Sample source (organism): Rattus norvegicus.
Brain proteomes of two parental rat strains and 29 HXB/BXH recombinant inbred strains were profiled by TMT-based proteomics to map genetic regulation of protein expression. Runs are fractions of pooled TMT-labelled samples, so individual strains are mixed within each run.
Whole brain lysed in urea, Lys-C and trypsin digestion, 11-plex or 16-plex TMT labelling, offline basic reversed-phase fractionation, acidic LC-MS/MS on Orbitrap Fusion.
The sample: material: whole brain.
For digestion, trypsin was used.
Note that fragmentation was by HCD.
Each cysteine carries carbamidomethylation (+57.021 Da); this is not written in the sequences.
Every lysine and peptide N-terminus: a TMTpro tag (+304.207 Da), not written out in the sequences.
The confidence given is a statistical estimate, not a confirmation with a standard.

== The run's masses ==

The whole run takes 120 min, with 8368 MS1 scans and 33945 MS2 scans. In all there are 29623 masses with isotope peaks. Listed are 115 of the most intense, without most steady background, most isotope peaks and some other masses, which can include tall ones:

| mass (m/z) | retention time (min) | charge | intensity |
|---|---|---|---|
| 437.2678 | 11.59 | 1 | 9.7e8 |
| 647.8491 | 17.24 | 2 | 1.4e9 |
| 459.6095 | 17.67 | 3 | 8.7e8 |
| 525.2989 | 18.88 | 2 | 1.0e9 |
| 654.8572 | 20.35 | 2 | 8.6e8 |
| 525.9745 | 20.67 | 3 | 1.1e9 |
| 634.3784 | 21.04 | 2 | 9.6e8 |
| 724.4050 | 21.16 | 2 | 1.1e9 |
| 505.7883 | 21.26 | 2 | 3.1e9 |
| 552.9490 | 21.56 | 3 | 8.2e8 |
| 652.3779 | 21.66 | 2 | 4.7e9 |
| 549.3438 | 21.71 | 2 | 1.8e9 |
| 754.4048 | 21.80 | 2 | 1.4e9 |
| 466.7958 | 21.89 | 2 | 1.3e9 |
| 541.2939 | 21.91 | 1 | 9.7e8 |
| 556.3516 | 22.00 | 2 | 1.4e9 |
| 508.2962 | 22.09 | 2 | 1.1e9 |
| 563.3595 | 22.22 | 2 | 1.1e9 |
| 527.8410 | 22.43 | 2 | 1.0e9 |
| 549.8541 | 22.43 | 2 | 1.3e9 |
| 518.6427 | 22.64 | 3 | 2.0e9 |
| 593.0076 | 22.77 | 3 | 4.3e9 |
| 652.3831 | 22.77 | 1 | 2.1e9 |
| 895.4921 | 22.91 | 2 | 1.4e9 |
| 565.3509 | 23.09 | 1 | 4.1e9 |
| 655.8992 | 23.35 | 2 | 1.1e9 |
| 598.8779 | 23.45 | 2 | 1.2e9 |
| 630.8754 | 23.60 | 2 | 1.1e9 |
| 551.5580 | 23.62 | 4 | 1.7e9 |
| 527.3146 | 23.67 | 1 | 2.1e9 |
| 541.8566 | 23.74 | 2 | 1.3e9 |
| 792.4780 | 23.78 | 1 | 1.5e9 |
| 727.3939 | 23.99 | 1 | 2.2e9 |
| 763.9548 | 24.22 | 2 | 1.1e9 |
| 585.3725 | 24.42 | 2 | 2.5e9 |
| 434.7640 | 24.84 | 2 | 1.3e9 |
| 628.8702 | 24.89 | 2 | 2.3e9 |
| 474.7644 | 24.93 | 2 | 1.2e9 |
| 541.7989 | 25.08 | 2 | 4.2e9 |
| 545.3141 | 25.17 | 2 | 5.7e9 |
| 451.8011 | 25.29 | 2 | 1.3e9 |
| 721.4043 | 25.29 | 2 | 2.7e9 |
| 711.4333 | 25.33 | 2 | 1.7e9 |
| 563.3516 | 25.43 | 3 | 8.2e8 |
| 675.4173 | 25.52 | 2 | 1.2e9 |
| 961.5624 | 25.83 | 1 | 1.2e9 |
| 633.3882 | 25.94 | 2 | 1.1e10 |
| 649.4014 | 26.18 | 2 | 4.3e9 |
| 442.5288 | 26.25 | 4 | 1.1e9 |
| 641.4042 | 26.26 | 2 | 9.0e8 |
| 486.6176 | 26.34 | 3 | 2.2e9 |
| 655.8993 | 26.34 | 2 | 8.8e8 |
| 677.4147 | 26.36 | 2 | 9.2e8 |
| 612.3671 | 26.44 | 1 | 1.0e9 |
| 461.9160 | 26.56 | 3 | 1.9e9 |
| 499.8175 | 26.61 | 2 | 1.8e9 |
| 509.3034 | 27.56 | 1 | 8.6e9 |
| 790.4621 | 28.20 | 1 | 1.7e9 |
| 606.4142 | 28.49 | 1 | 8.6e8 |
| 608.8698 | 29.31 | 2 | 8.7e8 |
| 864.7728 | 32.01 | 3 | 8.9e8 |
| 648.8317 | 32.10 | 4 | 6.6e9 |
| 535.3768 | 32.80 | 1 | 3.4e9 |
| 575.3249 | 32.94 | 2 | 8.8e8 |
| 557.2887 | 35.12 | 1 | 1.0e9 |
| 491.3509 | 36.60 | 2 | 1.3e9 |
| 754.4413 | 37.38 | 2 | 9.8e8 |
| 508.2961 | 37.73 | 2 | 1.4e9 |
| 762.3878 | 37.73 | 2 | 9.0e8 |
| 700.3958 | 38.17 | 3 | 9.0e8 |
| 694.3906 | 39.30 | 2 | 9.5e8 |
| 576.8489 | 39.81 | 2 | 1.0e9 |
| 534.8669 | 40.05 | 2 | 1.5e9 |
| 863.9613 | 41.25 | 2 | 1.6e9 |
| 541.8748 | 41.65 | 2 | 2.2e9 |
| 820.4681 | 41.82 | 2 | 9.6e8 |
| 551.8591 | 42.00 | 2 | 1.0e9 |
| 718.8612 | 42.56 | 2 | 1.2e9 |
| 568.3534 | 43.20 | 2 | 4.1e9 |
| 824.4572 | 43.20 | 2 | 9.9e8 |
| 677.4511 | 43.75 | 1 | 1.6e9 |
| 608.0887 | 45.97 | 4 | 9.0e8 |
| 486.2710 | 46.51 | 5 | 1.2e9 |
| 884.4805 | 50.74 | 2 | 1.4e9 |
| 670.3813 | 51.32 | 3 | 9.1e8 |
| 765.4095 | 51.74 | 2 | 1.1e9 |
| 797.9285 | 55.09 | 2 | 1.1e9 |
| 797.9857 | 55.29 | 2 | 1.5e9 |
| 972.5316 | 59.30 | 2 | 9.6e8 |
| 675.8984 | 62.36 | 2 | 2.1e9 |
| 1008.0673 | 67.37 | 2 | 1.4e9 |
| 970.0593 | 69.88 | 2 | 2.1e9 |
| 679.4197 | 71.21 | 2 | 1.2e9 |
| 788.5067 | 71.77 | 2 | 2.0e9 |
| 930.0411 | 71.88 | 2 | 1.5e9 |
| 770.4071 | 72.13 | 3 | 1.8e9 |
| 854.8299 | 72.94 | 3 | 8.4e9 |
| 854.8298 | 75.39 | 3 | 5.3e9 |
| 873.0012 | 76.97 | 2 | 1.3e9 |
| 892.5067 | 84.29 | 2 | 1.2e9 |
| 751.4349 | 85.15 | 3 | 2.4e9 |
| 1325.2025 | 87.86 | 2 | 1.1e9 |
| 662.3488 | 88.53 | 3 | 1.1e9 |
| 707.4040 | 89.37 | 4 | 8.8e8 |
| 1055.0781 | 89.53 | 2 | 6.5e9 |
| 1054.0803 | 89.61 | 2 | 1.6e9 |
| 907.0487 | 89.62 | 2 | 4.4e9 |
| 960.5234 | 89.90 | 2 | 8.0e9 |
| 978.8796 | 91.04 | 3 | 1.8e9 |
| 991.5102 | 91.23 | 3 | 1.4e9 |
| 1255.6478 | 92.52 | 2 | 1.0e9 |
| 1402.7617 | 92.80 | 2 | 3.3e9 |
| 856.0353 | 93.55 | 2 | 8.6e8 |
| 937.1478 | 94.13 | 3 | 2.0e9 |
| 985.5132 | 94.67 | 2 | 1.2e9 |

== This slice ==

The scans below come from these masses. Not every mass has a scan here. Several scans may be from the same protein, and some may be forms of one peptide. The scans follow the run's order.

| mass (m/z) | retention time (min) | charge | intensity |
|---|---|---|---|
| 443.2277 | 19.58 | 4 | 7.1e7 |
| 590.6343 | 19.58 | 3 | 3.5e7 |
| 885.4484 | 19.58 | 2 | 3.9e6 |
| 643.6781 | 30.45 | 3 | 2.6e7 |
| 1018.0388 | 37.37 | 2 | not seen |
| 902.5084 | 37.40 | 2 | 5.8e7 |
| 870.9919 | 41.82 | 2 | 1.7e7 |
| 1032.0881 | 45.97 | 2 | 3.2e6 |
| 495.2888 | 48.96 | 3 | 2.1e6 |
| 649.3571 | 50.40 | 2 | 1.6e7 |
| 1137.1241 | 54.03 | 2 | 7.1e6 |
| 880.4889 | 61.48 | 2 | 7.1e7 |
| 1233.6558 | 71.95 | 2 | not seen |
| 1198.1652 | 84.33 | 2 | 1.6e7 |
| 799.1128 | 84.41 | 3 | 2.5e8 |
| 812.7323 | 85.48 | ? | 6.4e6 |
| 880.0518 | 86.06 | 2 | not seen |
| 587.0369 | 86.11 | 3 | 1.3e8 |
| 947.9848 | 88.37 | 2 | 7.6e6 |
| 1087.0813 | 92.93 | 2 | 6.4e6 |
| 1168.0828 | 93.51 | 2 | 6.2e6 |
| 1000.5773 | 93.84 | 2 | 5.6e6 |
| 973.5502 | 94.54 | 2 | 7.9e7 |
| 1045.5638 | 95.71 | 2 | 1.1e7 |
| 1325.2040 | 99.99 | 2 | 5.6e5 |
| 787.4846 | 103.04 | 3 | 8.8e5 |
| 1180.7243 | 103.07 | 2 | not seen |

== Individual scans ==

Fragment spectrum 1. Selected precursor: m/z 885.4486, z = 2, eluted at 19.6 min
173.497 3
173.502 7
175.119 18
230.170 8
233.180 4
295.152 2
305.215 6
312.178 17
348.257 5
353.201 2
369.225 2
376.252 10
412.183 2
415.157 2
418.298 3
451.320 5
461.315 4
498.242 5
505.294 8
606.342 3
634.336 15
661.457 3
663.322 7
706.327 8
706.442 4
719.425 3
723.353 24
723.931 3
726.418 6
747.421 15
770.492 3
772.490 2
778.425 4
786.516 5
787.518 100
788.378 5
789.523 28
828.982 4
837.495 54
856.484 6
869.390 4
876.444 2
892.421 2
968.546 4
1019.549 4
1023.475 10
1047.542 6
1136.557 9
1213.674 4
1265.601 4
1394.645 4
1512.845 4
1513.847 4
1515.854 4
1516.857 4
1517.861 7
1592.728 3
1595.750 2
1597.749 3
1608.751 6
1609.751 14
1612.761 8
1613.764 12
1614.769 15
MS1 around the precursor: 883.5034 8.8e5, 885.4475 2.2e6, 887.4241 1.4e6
First choice: AEELHYPQGEHR, confident
Fragment annotation:
ion	m/z
y1	175.119
y2-NH3	295.152
whole tag	305.215
y2	312.178
a1	348.257
b1	376.252
internal PQGE	412.183
y4	498.242
b2	505.294
a3	606.342
b3	634.336
y6-NH3	706.327
a4	719.425
y6	723.353
b4	747.421
y7-NH3	869.390
precursor-H2O²⁺	876.444
a6	1019.549
y8	1023.475
b6	1047.542
y9	1136.557
y10	1265.601
y11	1394.645

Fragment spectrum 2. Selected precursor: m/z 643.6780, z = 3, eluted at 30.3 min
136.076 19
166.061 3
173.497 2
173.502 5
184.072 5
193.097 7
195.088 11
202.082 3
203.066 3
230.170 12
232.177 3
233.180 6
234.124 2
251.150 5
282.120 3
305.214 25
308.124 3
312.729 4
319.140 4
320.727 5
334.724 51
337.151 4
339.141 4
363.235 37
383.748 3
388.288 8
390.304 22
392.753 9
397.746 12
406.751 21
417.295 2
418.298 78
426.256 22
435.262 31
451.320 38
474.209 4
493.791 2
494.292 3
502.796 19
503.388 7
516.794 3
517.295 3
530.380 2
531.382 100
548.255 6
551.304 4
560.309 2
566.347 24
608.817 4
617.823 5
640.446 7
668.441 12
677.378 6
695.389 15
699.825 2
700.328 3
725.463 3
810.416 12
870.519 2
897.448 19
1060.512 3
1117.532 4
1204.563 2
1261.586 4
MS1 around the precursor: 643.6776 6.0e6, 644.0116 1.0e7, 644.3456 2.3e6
First choice: IIHGSGYSDEDK, confident
Fragment annotation:
ion	m/z
imm(Y)	136.076
internal GSG-H2O	184.072
internal HG	195.088
internal GSG	202.082
internal SD	203.066
internal IH	251.150
internal HGS	282.120
whole tag	305.214
internal SGY	308.124
b3²⁺	334.724
internal HGSG	339.141
b4²⁺	363.235
a1	390.304
b5-H2O²⁺	397.746
b5²⁺	406.751
b1	418.298
b6-H2O²⁺	426.256
b6²⁺	435.262
y1	451.320
a2	503.388
b7²⁺	516.794
b7²⁺+i	517.295
b2	531.382
b8-H2O²⁺	551.304
b8²⁺	560.309
y2	566.347
b9-H2O²⁺	608.817
b9²⁺	617.823
a3	640.446
b3	668.441
y3-H2O	677.378
y3	695.389
y10²⁺	699.825
y10²⁺+i	700.328
b4	725.463
y4	810.416
y5	897.448
y6	1060.512
y7	1117.532
y8	1204.563
y9	1261.586

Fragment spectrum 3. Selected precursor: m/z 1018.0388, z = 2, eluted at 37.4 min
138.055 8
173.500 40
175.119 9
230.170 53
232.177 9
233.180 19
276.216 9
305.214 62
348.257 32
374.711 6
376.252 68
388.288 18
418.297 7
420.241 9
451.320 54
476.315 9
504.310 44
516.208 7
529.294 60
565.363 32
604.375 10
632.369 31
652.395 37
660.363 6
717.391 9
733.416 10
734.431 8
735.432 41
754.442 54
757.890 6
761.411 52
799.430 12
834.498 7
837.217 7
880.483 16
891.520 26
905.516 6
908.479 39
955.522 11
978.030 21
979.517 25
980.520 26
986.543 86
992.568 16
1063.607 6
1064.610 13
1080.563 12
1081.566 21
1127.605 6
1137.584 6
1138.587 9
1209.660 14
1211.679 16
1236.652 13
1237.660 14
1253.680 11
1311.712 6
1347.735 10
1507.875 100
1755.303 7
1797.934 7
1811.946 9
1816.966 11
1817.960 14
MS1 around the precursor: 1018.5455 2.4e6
First choice: AQQEFATGVM[+15.9949]SNK, confident
Fragment annotation:
ion	m/z
whole tag	305.214
a1	348.257
b1	376.252
y1	451.320
a2	476.315
b2	504.310
y2	565.363
a3	604.375
b3	632.369
y3	652.395
a4	733.416
y4-CH4SO	735.432
b4	761.411
y4	799.430
y5-CH4SO	834.498
y5-H2O	880.483
y6-CH4SO	891.520
b5	908.479
y6	955.522
b6	979.517
b6+i	980.520
y7-CH4SO	992.568
y8-CH4SO	1063.607
b7	1080.563
y8	1127.605
b8	1137.584
b9	1236.652
b9+i	1237.660

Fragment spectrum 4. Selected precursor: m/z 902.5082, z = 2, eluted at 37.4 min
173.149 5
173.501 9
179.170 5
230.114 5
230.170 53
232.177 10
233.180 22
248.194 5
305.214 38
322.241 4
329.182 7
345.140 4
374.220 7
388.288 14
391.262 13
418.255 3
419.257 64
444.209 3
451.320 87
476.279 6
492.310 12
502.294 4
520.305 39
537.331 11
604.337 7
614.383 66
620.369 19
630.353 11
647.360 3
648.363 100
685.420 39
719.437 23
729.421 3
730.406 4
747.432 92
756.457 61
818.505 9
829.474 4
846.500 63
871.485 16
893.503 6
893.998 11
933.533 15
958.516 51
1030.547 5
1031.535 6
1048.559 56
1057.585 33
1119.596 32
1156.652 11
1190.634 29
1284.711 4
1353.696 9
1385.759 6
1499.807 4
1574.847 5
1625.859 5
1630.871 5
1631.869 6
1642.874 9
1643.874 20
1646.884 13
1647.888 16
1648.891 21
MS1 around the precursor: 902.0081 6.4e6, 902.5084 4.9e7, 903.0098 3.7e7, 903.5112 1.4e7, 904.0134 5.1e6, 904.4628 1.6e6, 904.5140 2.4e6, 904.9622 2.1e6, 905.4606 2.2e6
First choice: NTQVVSDAAYK, confident
Fragment annotation:
ion	m/z
internal TQ	230.114
whole tag	305.214
internal TQV	329.182
internal SDAA	345.140
a1	391.262
b1	419.257
y1	451.320
a2	492.310
b2-H2O	502.294
b2	520.305
y2	614.383
a3	620.369
b3-H2O	630.353
b3	648.363
y3	685.420
a4	719.437
b4-H2O	729.421
b4-NH3	730.406
b4	747.432
y4	756.457
a5	818.505
b5-NH3	829.474
b5	846.500
y5	871.485
precursor-H2O²⁺	893.503
precursor-NH3²⁺	893.998
b6	933.533
y6	958.516
b7-H2O	1030.547
b7-NH3	1031.535
b7	1048.559
y7	1057.585
b8	1119.596
y8	1156.652
b9	1190.634
y9	1284.711
b10	1353.696
y10	1385.759

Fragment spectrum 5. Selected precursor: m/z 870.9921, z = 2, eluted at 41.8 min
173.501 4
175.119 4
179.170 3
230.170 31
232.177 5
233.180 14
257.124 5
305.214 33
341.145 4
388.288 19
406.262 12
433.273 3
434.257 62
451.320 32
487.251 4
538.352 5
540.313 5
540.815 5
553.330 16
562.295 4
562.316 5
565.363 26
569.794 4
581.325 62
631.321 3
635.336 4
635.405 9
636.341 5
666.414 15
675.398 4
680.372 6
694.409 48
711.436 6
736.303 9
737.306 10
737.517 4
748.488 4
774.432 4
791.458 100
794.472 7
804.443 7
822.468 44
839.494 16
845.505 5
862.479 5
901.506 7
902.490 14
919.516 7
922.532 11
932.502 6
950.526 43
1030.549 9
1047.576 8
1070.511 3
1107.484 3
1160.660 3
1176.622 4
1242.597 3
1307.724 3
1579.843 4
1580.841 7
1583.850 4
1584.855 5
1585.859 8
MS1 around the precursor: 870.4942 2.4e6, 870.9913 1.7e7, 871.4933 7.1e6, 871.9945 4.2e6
First choice: EFIQQPENK, confident
Fragment annotation:
ion	m/z
internal QQ	257.124
whole tag	305.214
internal PEN	341.145
a1	406.262
b1	434.257
y1	451.320
a2	553.330
y2	565.363
b2	581.325
a3	666.414
b3	694.409
y4-NH3	774.432
y4	791.458
a4	794.472
b4	822.468
precursor-NH3²⁺	862.479
y5-H2O	901.506
y5-NH3	902.490
y5	919.516
a5	922.532
b5	950.526
b6-NH3	1030.549
b6	1047.576
y7	1160.660
b7	1176.622
y8	1307.724

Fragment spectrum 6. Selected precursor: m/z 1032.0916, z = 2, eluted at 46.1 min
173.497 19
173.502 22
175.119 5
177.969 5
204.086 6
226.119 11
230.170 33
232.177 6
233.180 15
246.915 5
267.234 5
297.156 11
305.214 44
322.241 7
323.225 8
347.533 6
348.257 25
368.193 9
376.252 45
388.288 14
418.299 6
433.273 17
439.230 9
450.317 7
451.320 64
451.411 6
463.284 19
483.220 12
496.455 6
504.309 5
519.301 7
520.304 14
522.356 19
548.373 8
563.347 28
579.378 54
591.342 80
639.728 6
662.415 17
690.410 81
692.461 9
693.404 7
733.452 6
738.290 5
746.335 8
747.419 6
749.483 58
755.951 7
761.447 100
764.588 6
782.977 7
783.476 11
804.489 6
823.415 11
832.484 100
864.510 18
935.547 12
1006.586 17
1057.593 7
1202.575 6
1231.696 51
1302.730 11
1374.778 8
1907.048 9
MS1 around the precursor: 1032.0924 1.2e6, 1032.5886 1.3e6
First choice: ASGAVAAPQAADGLGAK, confident
Fragment annotation:
ion	m/z
internal PQ	226.119
internal APQ	297.156
whole tag	305.214
a1	348.257
internal AAPQ	368.193
b1	376.252
y1	451.320
b2	463.284
internal PQAAD	483.220
b3	520.304
y2	522.356
a4	563.347
y3	579.378
b4	591.342
a5	662.415
b5	690.410
y4	692.461
a6	733.452
y5	749.483
b6	761.447
a7	804.489
b7	832.484
y6	864.510
y7	935.547
y8	1006.586
b9	1057.593
y10	1231.696
y11	1302.730

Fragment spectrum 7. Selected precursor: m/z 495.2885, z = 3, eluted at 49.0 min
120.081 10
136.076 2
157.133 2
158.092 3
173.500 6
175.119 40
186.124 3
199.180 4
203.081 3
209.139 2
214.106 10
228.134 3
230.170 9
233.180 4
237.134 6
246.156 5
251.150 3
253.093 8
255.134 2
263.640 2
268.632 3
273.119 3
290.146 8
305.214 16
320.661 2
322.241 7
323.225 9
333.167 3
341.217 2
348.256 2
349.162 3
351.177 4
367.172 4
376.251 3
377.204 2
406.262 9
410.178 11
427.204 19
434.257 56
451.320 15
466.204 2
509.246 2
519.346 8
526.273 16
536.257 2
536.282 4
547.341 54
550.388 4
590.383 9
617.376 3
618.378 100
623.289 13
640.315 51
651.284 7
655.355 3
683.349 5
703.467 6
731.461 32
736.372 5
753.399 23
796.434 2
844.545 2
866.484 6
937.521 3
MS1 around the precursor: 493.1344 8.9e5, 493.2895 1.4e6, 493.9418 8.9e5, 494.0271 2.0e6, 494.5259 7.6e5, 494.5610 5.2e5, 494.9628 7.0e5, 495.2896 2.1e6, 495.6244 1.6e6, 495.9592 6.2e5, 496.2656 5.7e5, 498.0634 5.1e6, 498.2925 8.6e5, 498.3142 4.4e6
First choice: EIALINVHDR, confident
Fragment annotation:
ion	m/z
y1-NH3	158.092
y1	175.119
internal VH-CO	209.139
y3²⁺	214.106
internal IN	228.134
internal VH	237.134
internal HD	253.093
y4²⁺	263.640
y2-NH3	273.119
y2	290.146
whole tag	305.214
y5²⁺	320.661
internal LIN	341.217
internal NVH	351.177
y6²⁺	377.204
a1	406.262
y3-NH3	410.178
y3	427.204
b1	434.257
internal NVHD	466.204
y4-NH3	509.246
a2	519.346
y4	526.273
b2	547.341
a3	590.383
b3	618.378
y5-NH3	623.289
y5	640.315
a4	703.467
b4	731.461
y6-NH3	736.372
y6	753.399
b5	844.545
y7	866.484
y8	937.521

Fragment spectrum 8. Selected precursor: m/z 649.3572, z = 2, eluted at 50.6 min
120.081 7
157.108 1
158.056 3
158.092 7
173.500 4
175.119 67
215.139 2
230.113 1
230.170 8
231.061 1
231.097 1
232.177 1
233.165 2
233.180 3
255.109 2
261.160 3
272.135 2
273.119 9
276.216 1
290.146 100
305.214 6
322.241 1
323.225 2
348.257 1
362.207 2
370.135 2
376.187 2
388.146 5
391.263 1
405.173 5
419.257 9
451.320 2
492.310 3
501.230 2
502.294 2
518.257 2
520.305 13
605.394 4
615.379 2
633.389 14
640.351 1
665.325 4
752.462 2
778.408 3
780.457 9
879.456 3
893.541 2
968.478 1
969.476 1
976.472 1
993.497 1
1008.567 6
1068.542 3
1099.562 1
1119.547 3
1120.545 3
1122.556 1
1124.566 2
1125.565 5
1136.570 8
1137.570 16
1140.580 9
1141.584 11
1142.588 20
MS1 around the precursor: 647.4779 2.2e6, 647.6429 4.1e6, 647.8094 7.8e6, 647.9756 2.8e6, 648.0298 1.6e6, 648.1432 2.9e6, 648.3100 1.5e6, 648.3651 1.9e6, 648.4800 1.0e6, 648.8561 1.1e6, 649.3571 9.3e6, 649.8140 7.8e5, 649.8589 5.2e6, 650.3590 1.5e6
First choice: NTLFLDDR, confident
Fragment annotation:
ion	m/z
imm(F)	120.081
y1-H2O	157.108
y1-NH3	158.092
y1	175.119
internal TL	215.139
internal DD	231.061
internal LF-CO	233.165
internal LF	261.160
y2-H2O	272.135
y2-NH3	273.119
y2	290.146
whole tag	305.214
internal TLF	362.207
internal FLD	376.187
y3-NH3	388.146
a1	391.263
y3	405.173
b1	419.257
a2	492.310
y4-NH3	501.230
b2-H2O	502.294
y4	518.257
b2	520.305
a3	605.394
b3-H2O	615.379
b3	633.389
precursor-H2O²⁺	640.351
y5	665.325
a4	752.462
y6	778.408
b4	780.457
y7	879.456
b5	893.541
b6	1008.567

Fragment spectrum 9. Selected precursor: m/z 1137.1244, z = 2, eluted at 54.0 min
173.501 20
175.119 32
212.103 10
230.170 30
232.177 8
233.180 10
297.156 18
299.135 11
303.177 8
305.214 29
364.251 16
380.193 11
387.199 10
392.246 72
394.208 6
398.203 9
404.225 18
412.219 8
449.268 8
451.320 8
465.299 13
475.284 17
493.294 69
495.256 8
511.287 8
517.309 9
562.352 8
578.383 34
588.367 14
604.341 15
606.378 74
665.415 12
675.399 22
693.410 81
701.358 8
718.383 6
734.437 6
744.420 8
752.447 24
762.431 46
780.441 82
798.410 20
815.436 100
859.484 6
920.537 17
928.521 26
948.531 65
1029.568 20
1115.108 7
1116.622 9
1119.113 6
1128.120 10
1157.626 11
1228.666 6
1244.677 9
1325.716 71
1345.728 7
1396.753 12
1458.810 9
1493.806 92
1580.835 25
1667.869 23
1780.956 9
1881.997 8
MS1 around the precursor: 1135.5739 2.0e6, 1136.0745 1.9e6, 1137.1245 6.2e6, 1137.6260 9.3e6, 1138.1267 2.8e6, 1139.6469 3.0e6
First choice: STLSSPAPAQTLPNSITQR, confident
Fragment annotation:
ion	m/z
y1	175.119
internal PN	212.103
internal PAQ	297.156
internal PNS	299.135
y2	303.177
whole tag	305.214
a1	364.251
y3-NH3	387.199
b1	392.246
internal PAQT	398.203
y3	404.225
internal LPNS	412.219
a2	465.299
b2-H2O	475.284
b2	493.294
internal PAQTL	511.287
y4	517.309
a3	578.383
b3-H2O	588.367
y5	604.341
b3	606.378
a4	665.415
b4-H2O	675.399
b4	693.410
y6-NH3	701.358
y6	718.383
a5	752.447
b5-H2O	762.431
b5	780.441
y7-NH3	798.410
y7	815.436
b6-H2O	859.484
a7	920.537
y8	928.521
b7	948.531
y9	1029.568
b9	1116.622
precursor-H2O²⁺	1128.120
y10	1157.626
y11	1228.666
b10	1244.677
y12	1325.716
b11	1345.728
y13	1396.753
b12	1458.810
y14	1493.806
y15	1580.835
y16	1667.869
y17	1780.956
y18	1881.997

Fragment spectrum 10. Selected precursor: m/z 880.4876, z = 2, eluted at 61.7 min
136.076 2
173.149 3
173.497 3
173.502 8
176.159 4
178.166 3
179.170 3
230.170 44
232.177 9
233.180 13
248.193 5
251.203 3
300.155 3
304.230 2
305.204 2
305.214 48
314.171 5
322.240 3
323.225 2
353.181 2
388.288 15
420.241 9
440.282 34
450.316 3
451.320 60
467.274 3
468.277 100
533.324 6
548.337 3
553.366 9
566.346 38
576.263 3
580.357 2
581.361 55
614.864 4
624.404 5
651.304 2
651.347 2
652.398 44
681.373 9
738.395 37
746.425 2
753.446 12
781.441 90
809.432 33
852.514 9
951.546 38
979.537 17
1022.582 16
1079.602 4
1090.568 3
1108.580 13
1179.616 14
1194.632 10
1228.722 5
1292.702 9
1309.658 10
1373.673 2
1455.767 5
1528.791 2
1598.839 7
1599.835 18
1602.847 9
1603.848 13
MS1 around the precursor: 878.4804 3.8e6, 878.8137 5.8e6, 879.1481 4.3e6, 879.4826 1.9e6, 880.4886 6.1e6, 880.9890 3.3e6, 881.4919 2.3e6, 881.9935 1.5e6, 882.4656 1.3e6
First choice: YLAEVAAGDDK, confident
Fragment annotation:
ion	m/z
imm(Y)	136.076
internal AEV	300.155
whole tag	305.214
internal LAE	314.171
a1	440.282
y1	451.320
b1	468.277
y2-H2O	548.337
a2	553.366
y2	566.346
b2	581.361
a3	624.404
b3	652.398
y3	681.373
y4	738.395
a4	753.446
b4	781.441
y5	809.432
b6	951.546
y7	979.537
b7	1022.582
b8	1079.602
y8-H2O	1090.568
y8	1108.580
y9	1179.616
b9	1194.632
y10	1292.702
b10	1309.658

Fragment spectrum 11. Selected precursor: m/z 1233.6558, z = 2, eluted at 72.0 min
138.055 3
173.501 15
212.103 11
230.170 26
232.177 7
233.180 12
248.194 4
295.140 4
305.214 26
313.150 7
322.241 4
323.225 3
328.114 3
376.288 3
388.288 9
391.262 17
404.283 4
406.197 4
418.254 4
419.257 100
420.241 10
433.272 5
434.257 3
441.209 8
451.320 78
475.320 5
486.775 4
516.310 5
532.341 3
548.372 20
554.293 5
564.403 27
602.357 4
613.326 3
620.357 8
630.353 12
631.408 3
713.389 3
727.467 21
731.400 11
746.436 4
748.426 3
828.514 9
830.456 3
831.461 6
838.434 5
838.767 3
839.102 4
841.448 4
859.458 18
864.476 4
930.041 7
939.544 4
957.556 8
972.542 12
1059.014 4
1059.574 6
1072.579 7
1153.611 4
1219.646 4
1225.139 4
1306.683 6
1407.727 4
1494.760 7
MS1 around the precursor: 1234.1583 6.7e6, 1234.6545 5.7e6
First choice: NPNTQLSTSFDETYIK, confident
Fragment annotation:
ion	m/z
internal PN	212.103
internal PNT-H2O	295.140
whole tag	305.214
internal PNT	313.150
a1	391.262
b1	419.257
internal PNTQ	441.209
y1	451.320
b2	516.310
internal PNTQL	554.293
y2	564.403
a3	602.357
b3-NH3	613.326
b3	630.353
b4-H2O	713.389
y3	727.467
b4	731.400
y4	828.514
a5	831.461
b5-H2O	841.448
b5	859.458
y5-H2O	939.544
y5	957.556
b6	972.542
b7	1059.574
y6	1072.579
y7	1219.646
precursor-NH3²⁺	1225.139
y8	1306.683
y9	1407.727
y10	1494.760

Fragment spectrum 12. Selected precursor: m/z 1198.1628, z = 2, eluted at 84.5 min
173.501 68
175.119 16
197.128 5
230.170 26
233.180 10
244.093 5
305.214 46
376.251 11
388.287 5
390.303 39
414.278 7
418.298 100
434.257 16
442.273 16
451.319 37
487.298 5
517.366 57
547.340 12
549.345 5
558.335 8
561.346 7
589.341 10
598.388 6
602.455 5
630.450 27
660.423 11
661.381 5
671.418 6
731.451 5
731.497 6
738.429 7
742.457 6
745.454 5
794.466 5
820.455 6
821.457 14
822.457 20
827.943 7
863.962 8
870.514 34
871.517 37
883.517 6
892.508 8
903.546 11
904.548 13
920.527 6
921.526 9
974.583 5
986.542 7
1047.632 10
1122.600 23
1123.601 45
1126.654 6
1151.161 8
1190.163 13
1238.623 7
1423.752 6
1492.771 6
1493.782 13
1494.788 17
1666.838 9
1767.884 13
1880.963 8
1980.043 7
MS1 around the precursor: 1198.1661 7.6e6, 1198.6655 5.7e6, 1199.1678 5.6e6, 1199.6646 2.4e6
First choice: IVITGDAALDHDQALAQAIR, confident
Fragment annotation:
ion	m/z
y1	175.119
internal GDA	244.093
whole tag	305.214
a1	390.303
b1	418.298
y4	487.298
b2	517.366
y5	558.335
a3	602.455
b3	630.450
y6	671.418
b4	731.497
y7	742.457
y8	870.514
y8+i	871.517
b6	903.546
b7	974.583
y10	1122.600
y14	1492.771

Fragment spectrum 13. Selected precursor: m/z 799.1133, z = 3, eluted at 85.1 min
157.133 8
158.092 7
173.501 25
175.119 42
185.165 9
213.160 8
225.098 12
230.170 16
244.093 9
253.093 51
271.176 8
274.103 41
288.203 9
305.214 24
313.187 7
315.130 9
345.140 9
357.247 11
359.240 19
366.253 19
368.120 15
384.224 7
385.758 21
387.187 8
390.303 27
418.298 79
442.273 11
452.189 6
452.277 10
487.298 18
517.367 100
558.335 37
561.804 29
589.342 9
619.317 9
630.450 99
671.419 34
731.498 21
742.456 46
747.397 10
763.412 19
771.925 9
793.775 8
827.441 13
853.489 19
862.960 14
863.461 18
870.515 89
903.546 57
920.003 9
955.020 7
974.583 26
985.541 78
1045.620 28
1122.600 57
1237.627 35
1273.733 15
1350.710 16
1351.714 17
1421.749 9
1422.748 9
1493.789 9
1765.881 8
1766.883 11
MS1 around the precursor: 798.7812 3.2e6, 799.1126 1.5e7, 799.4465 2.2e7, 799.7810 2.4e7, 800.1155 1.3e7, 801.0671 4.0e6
The same neutral mass as scan 12, at another charge. The peaks in common include scan 12's b7, y1, y4, y5, y6, y7, y8 and y10.
First choice: IVITGDAALDHDQALAQAIR, confident
Fragment annotation:
ion	m/z
y1-NH3	158.092
y1	175.119
internal VI-CO	185.165
internal VI	213.160
internal DH-CO	225.098
internal DQ	244.093
internal DH	253.093
y2-NH3	271.176
internal TGD	274.103
y2	288.203
whole tag	305.214
internal QAL	313.187
internal DQA	315.130
internal TGDA	345.140
y3	359.240
internal DHD	368.120
internal QALA	384.224
internal ITGD	387.187
a1	390.303
b1	418.298
internal HDQA	452.189
y4	487.298
b2	517.367
y5	558.335
y10²⁺	561.804
y11²⁺	619.317
b3	630.450
y6	671.419
b4	731.498
y7	742.456
b12²⁺	763.412
b13²⁺	827.441
y8-NH3	853.489
b14²⁺	862.960
b14²⁺+i	863.461
y8	870.515
b6	903.546
b16²⁺	955.020
b7	974.583
y9	985.541
b8	1045.620
y10	1122.600
y11	1237.627
b10	1273.733
y12	1350.710
y12+i	1351.714
y13	1421.749
y13+i	1422.748
y17	1765.881
y17+i	1766.883

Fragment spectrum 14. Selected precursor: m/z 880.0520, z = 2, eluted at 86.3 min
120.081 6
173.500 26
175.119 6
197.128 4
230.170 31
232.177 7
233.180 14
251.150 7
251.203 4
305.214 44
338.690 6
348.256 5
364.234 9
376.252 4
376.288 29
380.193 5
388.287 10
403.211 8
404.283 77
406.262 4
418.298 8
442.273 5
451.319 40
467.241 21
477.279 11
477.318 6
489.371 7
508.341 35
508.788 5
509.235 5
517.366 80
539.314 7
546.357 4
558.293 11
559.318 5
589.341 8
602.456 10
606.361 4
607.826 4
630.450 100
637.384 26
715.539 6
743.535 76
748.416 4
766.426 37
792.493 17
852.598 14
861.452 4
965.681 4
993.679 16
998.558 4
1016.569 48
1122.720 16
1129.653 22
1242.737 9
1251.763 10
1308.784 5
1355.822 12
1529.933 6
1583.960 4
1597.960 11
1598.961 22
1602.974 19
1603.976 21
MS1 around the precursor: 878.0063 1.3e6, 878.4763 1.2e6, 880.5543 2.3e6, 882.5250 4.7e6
First choice: VLLLHLEEGK, confident
Fragment annotation:
ion	m/z
internal LH	251.150
whole tag	305.214
internal LLH	364.234
a1	376.288
internal HLE	380.193
b1	404.283
y1	451.319
internal LLLH	477.318
a2	489.371
y2	508.341
y6²⁺	508.788
internal HLEE	509.235
b2	517.366
a3	602.456
b3	630.450
y3	637.384
a4	715.539
b4	743.535
y4-H2O	748.416
y4	766.426
a6	965.681
b6	993.679
y6-H2O	998.558
y6	1016.569
b7	1122.720
y7	1129.653
y8	1242.737
b8	1251.763
b9	1308.784
y9	1355.822

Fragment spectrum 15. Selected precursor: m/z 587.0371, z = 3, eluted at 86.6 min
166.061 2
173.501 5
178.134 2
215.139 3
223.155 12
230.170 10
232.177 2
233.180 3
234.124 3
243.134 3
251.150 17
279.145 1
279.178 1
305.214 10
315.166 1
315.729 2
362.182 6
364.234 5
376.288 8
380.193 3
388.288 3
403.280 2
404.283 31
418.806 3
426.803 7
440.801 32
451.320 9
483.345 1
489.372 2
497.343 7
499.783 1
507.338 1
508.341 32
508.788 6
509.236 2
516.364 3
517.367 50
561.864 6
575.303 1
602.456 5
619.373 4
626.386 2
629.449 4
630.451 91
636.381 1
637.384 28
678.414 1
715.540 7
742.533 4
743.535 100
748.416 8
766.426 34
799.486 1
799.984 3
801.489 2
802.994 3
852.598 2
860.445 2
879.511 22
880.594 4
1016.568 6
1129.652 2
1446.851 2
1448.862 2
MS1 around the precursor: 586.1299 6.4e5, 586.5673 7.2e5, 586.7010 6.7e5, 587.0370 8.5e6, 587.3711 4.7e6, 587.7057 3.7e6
The same neutral mass as scan 14, in a different charge state and at about the same time. The peaks in common include that scan's b4, y1, y2, y3, y4, y6, y6²⁺ and y7.
First choice: VLLLHLEEGK, confident
Fragment annotation:
ion	m/z
internal LE-CO	215.139
internal LH-CO	223.155
internal LE	243.134
internal LH	251.150
whole tag	305.214
internal HLE-H2O	362.182
internal LLH	364.234
a1	376.288
internal HLE	380.193
b1	404.283
b5²⁺	440.801
y1	451.320
a2	489.372
b6²⁺	497.343
y6-H2O²⁺	499.783
y2	508.341
y6²⁺	508.788
internal HLEE	509.236
b2	517.367
b7²⁺	561.864
a3	602.456
y3-H2O	619.373
b8²⁺	626.386
b3	630.451
y3	637.384
y9²⁺	678.414
a4	715.540
b4	743.535
y4-H2O	748.416
y4	766.426
a5	852.598
y5	879.511
b5	880.594
y6	1016.568
y7	1129.652

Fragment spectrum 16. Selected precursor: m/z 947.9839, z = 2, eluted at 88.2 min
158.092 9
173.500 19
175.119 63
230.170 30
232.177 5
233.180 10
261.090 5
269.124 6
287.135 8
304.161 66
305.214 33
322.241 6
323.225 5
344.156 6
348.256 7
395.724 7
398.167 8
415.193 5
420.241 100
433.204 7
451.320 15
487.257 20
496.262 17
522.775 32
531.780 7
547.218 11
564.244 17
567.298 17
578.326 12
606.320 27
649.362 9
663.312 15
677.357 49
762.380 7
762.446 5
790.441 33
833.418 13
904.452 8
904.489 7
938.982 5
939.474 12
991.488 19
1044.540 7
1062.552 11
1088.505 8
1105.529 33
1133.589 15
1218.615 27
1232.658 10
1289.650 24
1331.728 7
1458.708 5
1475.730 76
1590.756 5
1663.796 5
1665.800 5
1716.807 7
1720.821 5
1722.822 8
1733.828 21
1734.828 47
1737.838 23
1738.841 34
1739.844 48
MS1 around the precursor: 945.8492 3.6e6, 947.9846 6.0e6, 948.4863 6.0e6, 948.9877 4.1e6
First choice: DWALNSAAVVMEER, confident
Fragment annotation:
ion	m/z
y1-NH3	158.092
y1	175.119
internal ME	261.090
y2-NH3	287.135
y2	304.161
whole tag	305.214
internal NSAA	344.156
y3-H2O	415.193
b1	420.241
y3	433.204
y4-NH3	547.218
y4	564.244
a2	578.326
b2	606.320
a3	649.362
y5	663.312
b3	677.357
y6	762.380
a4	762.446
b4	790.441
y7	833.418
y8	904.452
b5	904.489
precursor-H2O²⁺	938.982
precursor-NH3²⁺	939.474
y9	991.488
b7-H2O	1044.540
b7	1062.552
y10-NH3	1088.505
y10	1105.529
b8	1133.589
y11	1218.615
b9	1232.658
y12	1289.650
b10	1331.728
y13-NH3	1458.708
y13	1475.730

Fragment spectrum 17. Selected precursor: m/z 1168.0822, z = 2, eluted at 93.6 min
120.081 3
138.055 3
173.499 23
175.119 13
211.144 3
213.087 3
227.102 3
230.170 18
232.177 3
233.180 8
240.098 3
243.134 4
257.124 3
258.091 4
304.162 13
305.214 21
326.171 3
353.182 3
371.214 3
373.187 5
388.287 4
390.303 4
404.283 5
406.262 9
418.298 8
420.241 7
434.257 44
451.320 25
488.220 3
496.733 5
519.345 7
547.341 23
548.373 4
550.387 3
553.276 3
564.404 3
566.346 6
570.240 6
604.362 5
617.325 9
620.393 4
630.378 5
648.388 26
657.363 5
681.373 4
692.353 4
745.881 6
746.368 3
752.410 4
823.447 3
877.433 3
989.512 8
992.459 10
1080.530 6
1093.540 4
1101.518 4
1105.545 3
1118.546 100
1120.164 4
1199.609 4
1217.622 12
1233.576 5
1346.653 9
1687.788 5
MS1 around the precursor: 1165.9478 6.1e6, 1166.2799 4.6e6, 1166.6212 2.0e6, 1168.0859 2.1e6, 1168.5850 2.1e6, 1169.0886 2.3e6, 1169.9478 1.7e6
First choice: EITPEDLDPFQEALEER, confident
Fragment annotation:
ion	m/z
imm(F)	120.081
y1	175.119
internal DP	213.087
internal PE	227.102
internal LE	243.134
y2	304.162
whole tag	305.214
internal LDP	326.171
internal PFQ	373.187
a1	406.262
b1	434.257
a2	519.345
b2	547.341
internal PEDLD	570.240
y5	617.325
a3	620.393
b3-H2O	630.378
b3	648.388
y6	746.368
b6	989.512
y9-NH3	1101.518
y9	1118.546
b8-H2O	1199.609
b8	1217.622
y10	1233.576
y11	1346.653
y14	1687.788

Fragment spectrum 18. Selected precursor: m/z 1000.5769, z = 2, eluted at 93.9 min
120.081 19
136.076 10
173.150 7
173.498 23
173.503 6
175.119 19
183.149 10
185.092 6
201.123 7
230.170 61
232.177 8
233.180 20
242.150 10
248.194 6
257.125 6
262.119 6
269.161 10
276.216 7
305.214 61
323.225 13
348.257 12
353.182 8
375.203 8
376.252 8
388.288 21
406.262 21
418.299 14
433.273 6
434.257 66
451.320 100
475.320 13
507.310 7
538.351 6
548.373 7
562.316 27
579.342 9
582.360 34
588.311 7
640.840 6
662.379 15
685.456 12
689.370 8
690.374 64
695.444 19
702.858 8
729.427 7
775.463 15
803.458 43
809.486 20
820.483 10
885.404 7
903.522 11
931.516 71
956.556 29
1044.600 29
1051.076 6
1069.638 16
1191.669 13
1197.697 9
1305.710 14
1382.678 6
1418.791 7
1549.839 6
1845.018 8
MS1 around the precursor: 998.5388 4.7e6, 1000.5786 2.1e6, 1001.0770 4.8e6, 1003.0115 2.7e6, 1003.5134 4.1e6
First choice: EQQLQIFNLMK, confident
Fragment annotation:
ion	m/z
imm(F)	120.081
internal QL	242.150
internal QQ	257.125
internal FN	262.119
whole tag	305.214
internal IFN	375.203
a1	406.262
b1	434.257
y1	451.320
b2	562.316
y2	582.360
a3	662.379
b3	690.374
y3	695.444
a4	775.463
b4	803.458
y4	809.486
a5	903.522
b5	931.516
y5	956.556
b6	1044.600
y6	1069.638
b7	1191.669
y7	1197.697
b8	1305.710
b9	1418.791
b10	1549.839

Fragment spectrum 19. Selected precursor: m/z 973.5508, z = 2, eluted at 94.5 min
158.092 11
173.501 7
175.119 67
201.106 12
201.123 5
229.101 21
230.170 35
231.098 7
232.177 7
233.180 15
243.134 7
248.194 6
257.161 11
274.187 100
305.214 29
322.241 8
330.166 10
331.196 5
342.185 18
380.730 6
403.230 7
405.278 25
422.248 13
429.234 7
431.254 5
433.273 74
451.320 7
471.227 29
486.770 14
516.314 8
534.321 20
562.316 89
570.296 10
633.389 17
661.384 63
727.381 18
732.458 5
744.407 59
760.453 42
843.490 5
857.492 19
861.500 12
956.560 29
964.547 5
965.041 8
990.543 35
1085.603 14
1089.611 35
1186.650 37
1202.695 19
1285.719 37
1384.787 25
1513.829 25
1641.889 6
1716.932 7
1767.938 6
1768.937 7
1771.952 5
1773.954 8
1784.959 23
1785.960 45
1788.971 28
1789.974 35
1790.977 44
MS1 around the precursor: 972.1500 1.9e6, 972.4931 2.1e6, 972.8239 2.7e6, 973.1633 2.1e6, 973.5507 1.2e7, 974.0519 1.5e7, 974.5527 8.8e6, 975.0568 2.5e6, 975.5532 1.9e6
First choice: QEVVTEVIPMLEVR, confident
Fragment annotation:
ion	m/z
y1-NH3	158.092
y1	175.119
internal PM-CO	201.106
internal VT	201.123
internal PM	229.101
internal TE	231.098
internal LE	243.134
y2-NH3	257.161
y2	274.187
whole tag	305.214
internal VTE	330.166
internal IPM	342.185
y3	403.230
a1	405.278
internal EVVT	429.234
b1	433.273
internal PMLE	471.227
y4	516.314
a2	534.321
b2	562.316
internal PMLEV	570.296
a3	633.389
b3	661.384
y6-NH3	727.381
a4	732.458
y6	744.407
b4	760.453
b5-H2O	843.490
y7	857.492
b5	861.500
y8	956.560
precursor-H2O²⁺	964.547
precursor-NH3²⁺	965.041
b6	990.543
y9	1085.603
b7	1089.611
y10	1186.650
b8	1202.695
y11	1285.719
y12	1384.787
y13	1513.829

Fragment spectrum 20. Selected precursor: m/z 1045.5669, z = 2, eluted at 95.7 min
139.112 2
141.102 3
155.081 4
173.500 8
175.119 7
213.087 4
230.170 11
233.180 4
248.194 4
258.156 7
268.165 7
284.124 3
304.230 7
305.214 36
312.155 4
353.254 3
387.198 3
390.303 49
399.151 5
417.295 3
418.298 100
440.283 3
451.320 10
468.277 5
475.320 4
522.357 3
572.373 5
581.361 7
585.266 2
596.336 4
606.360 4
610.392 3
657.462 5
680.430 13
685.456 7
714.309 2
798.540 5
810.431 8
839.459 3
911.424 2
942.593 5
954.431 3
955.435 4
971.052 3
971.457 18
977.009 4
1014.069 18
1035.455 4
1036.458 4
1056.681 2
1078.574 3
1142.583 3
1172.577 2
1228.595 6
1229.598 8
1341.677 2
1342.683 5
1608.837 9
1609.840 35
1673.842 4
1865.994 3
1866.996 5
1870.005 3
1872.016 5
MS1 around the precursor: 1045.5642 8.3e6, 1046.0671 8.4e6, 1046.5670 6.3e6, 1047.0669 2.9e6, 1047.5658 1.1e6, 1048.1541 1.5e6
First choice: LPGLIGSIPGPFGEEM[+15.9949]R, probable
Fragment annotation:
ion	m/z
y1	175.119
y2-CH4SO	258.156
internal PGL	268.165
whole tag	305.214
y3-CH4SO	387.198
a1	390.303
b1	418.298
b3	572.373
internal PGPFGE	585.266
a4	657.462
b4	685.456
b5	798.540
b7	942.593
y9-CH4SO	971.457
y9	1035.455
y9+i	1036.458
y12-CH4SO	1228.595
y12-CH4SO+i	1229.598
y13-CH4SO	1341.677
y16-CH4SO	1608.837

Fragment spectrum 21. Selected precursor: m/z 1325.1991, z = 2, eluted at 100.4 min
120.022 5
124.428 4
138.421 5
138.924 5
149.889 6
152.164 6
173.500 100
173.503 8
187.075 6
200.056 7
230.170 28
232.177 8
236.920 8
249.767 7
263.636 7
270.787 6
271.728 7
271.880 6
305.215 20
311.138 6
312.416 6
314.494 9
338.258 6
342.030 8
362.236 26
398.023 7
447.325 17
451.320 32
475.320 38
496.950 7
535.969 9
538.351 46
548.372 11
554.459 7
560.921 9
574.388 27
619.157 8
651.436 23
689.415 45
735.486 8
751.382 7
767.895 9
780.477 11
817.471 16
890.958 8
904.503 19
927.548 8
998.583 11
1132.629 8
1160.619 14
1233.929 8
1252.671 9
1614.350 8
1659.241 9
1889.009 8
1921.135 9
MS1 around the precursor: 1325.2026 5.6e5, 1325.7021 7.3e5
First choice: GIVDQSQQAYQEAFEISK, confident
Fragment annotation:
ion	m/z
whole tag	305.215
b1	362.236
a2	447.325
y1	451.320
b2	475.320
y2	538.351
b3	574.388
y3	651.436
b4	689.415
y4	780.477
b5	817.471
b6	904.503
y5	927.548
y6	998.583
a8	1132.629
b8	1160.619

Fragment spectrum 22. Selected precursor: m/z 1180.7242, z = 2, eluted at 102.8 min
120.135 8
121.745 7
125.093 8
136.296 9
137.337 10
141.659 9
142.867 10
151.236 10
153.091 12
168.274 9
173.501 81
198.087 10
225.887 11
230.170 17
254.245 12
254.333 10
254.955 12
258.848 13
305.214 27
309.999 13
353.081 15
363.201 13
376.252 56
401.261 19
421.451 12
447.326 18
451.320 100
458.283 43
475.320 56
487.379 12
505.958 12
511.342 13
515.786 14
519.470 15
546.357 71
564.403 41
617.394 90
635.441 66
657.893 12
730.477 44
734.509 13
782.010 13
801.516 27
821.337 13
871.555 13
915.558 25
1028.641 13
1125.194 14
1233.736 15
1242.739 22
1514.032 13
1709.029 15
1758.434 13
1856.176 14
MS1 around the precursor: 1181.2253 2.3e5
First choice: AVAAIAGGLVDAEALVALK, confident
Fragment annotation:
ion	m/z
whole tag	305.214
b1	376.252
a2	447.326
y1	451.320
b2	475.320
b3	546.357
y2	564.403
b4	617.394
y3	635.441
b5	730.477
y4	734.509
b6	801.516
b8	915.558
b9	1028.641
y9	1233.736
b11	1242.739

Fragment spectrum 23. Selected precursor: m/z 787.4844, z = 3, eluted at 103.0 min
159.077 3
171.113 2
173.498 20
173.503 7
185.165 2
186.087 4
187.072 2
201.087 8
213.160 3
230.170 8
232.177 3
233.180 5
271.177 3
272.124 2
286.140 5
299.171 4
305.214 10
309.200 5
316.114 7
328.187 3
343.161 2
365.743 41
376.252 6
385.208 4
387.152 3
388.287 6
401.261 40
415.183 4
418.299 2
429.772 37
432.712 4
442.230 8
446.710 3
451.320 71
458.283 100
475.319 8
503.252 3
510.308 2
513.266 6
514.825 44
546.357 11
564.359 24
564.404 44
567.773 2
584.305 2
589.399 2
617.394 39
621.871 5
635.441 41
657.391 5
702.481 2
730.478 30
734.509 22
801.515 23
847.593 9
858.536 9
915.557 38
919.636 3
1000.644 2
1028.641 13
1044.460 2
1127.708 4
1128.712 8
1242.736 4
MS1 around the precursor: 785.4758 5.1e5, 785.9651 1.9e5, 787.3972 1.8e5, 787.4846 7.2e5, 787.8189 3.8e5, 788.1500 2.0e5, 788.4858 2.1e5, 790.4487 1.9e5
Same neutral mass as scan 22, in a different charge state and at about the same time. Shared peaks include that scan's b6, b8, b9, b11, y1, y2, y3 and y4.
First choice: AVAAIAGGLVDAEALVALK, confident
Fragment annotation:
ion	m/z
internal DA-CO	159.077
internal VA	171.113
internal LV-CO	185.165
internal AGG	186.087
internal DA	187.072
internal AE	201.087
internal LV	213.160
internal AEA	272.124
internal VDA	286.140
internal IAGG	299.171
whole tag	305.214
internal DAE	316.114
internal LVD	328.187
b1	376.252
internal GLVD	385.208
internal DAEA	387.152
internal VDAE	415.183
y1	451.320
b2	475.319
b3	546.357
y2	564.404
a4	589.399
b4	617.394
y3	635.441
a5	702.481
b5	730.478
y4	734.509
b6	801.515
y5	847.593
b7	858.536
b8	915.557
a9	1000.644
b9	1028.641
b10	1127.708
b11	1242.736

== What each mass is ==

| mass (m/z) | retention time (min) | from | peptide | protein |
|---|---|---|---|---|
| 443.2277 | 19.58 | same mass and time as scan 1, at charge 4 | AEELHYPQGEHR | Rcn2 |
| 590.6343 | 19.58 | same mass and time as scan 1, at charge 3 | AEELHYPQGEHR | Rcn2 |
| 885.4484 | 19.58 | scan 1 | AEELHYPQGEHR | Rcn2 |
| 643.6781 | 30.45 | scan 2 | IIHGSGYSDEDK | Gnaq |
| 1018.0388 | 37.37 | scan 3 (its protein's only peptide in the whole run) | AQQEFATGVM[+15.9949]SNK | Scamp1 (rests on one peptide) |
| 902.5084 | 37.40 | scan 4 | NTQVVSDAAYK | Nebl |
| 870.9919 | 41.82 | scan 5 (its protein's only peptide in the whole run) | EFIQQPENK | Smg1 (rests on one peptide) |
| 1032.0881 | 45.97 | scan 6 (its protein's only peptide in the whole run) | ASGAVAAPQAADGLGAK | Zbtb47 (rests on one peptide) |
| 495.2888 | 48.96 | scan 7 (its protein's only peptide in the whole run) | EIALINVHDR | Pcdhga3 (rests on one peptide) |
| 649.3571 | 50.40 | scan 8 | NTLFLDDR | Asah1 |
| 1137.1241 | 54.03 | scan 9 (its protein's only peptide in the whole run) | STLSSPAPAQTLPNSITQR | Treacher Collins Franceschetti syndrome 1, homolog (Predicted), isoform CRA_a (A6IXE0) (rests on one peptide) |
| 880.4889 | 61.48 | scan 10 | YLAEVAAGDDK | Ywhaz |
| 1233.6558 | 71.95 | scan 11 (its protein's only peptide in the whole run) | NPNTQLSTSFDETYIK | Nyap2 (rests on one peptide) |
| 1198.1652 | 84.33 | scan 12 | IVITGDAALDHDQALAQAIR | Epb41l2 |
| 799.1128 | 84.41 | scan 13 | IVITGDAALDHDQALAQAIR | Epb41l2 |
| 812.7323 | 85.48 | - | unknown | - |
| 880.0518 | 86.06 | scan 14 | VLLLHLEEGK | Myo5a |
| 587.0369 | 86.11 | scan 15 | VLLLHLEEGK | Myo5a |
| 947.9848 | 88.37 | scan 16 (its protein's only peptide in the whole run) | DWALNSAAVVMEER | Cep170 (rests on one peptide) |
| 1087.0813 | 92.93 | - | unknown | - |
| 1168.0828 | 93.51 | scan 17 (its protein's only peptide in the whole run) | EITPEDLDPFQEALEER | Myt1l (rests on one peptide) |
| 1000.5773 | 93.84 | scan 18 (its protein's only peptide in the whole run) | EQQLQIFNLMK | Rgs12 (rests on one peptide) |
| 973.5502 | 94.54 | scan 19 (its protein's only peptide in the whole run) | QEVVTEVIPMLEVR | Stxbp5 (rests on one peptide) |
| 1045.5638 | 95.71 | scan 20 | LPGLIGSIPGPFGEEM[+15.9949]R | Asah1 |
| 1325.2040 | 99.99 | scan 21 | GIVDQSQQAYQEAFEISK | Ywhaz |
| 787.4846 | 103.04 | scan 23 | AVAAIAGGLVDAEALVALK | Ndufs1 |
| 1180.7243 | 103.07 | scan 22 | AVAAIAGGLVDAEALVALK | Ndufs1 |

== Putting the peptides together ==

- Scans 8 and 20: 2 peptides of Acid ceramidase (Asah1, Q6P7S1). These scans cover residues 100-116 and 325-332 of its 394 residues.
- Scans 10 and 21: 2 peptides of 14-3-3 protein zeta/delta (Ywhaz, P63102). These scans cover residues 128-138 and 140-157 of its 245 residues.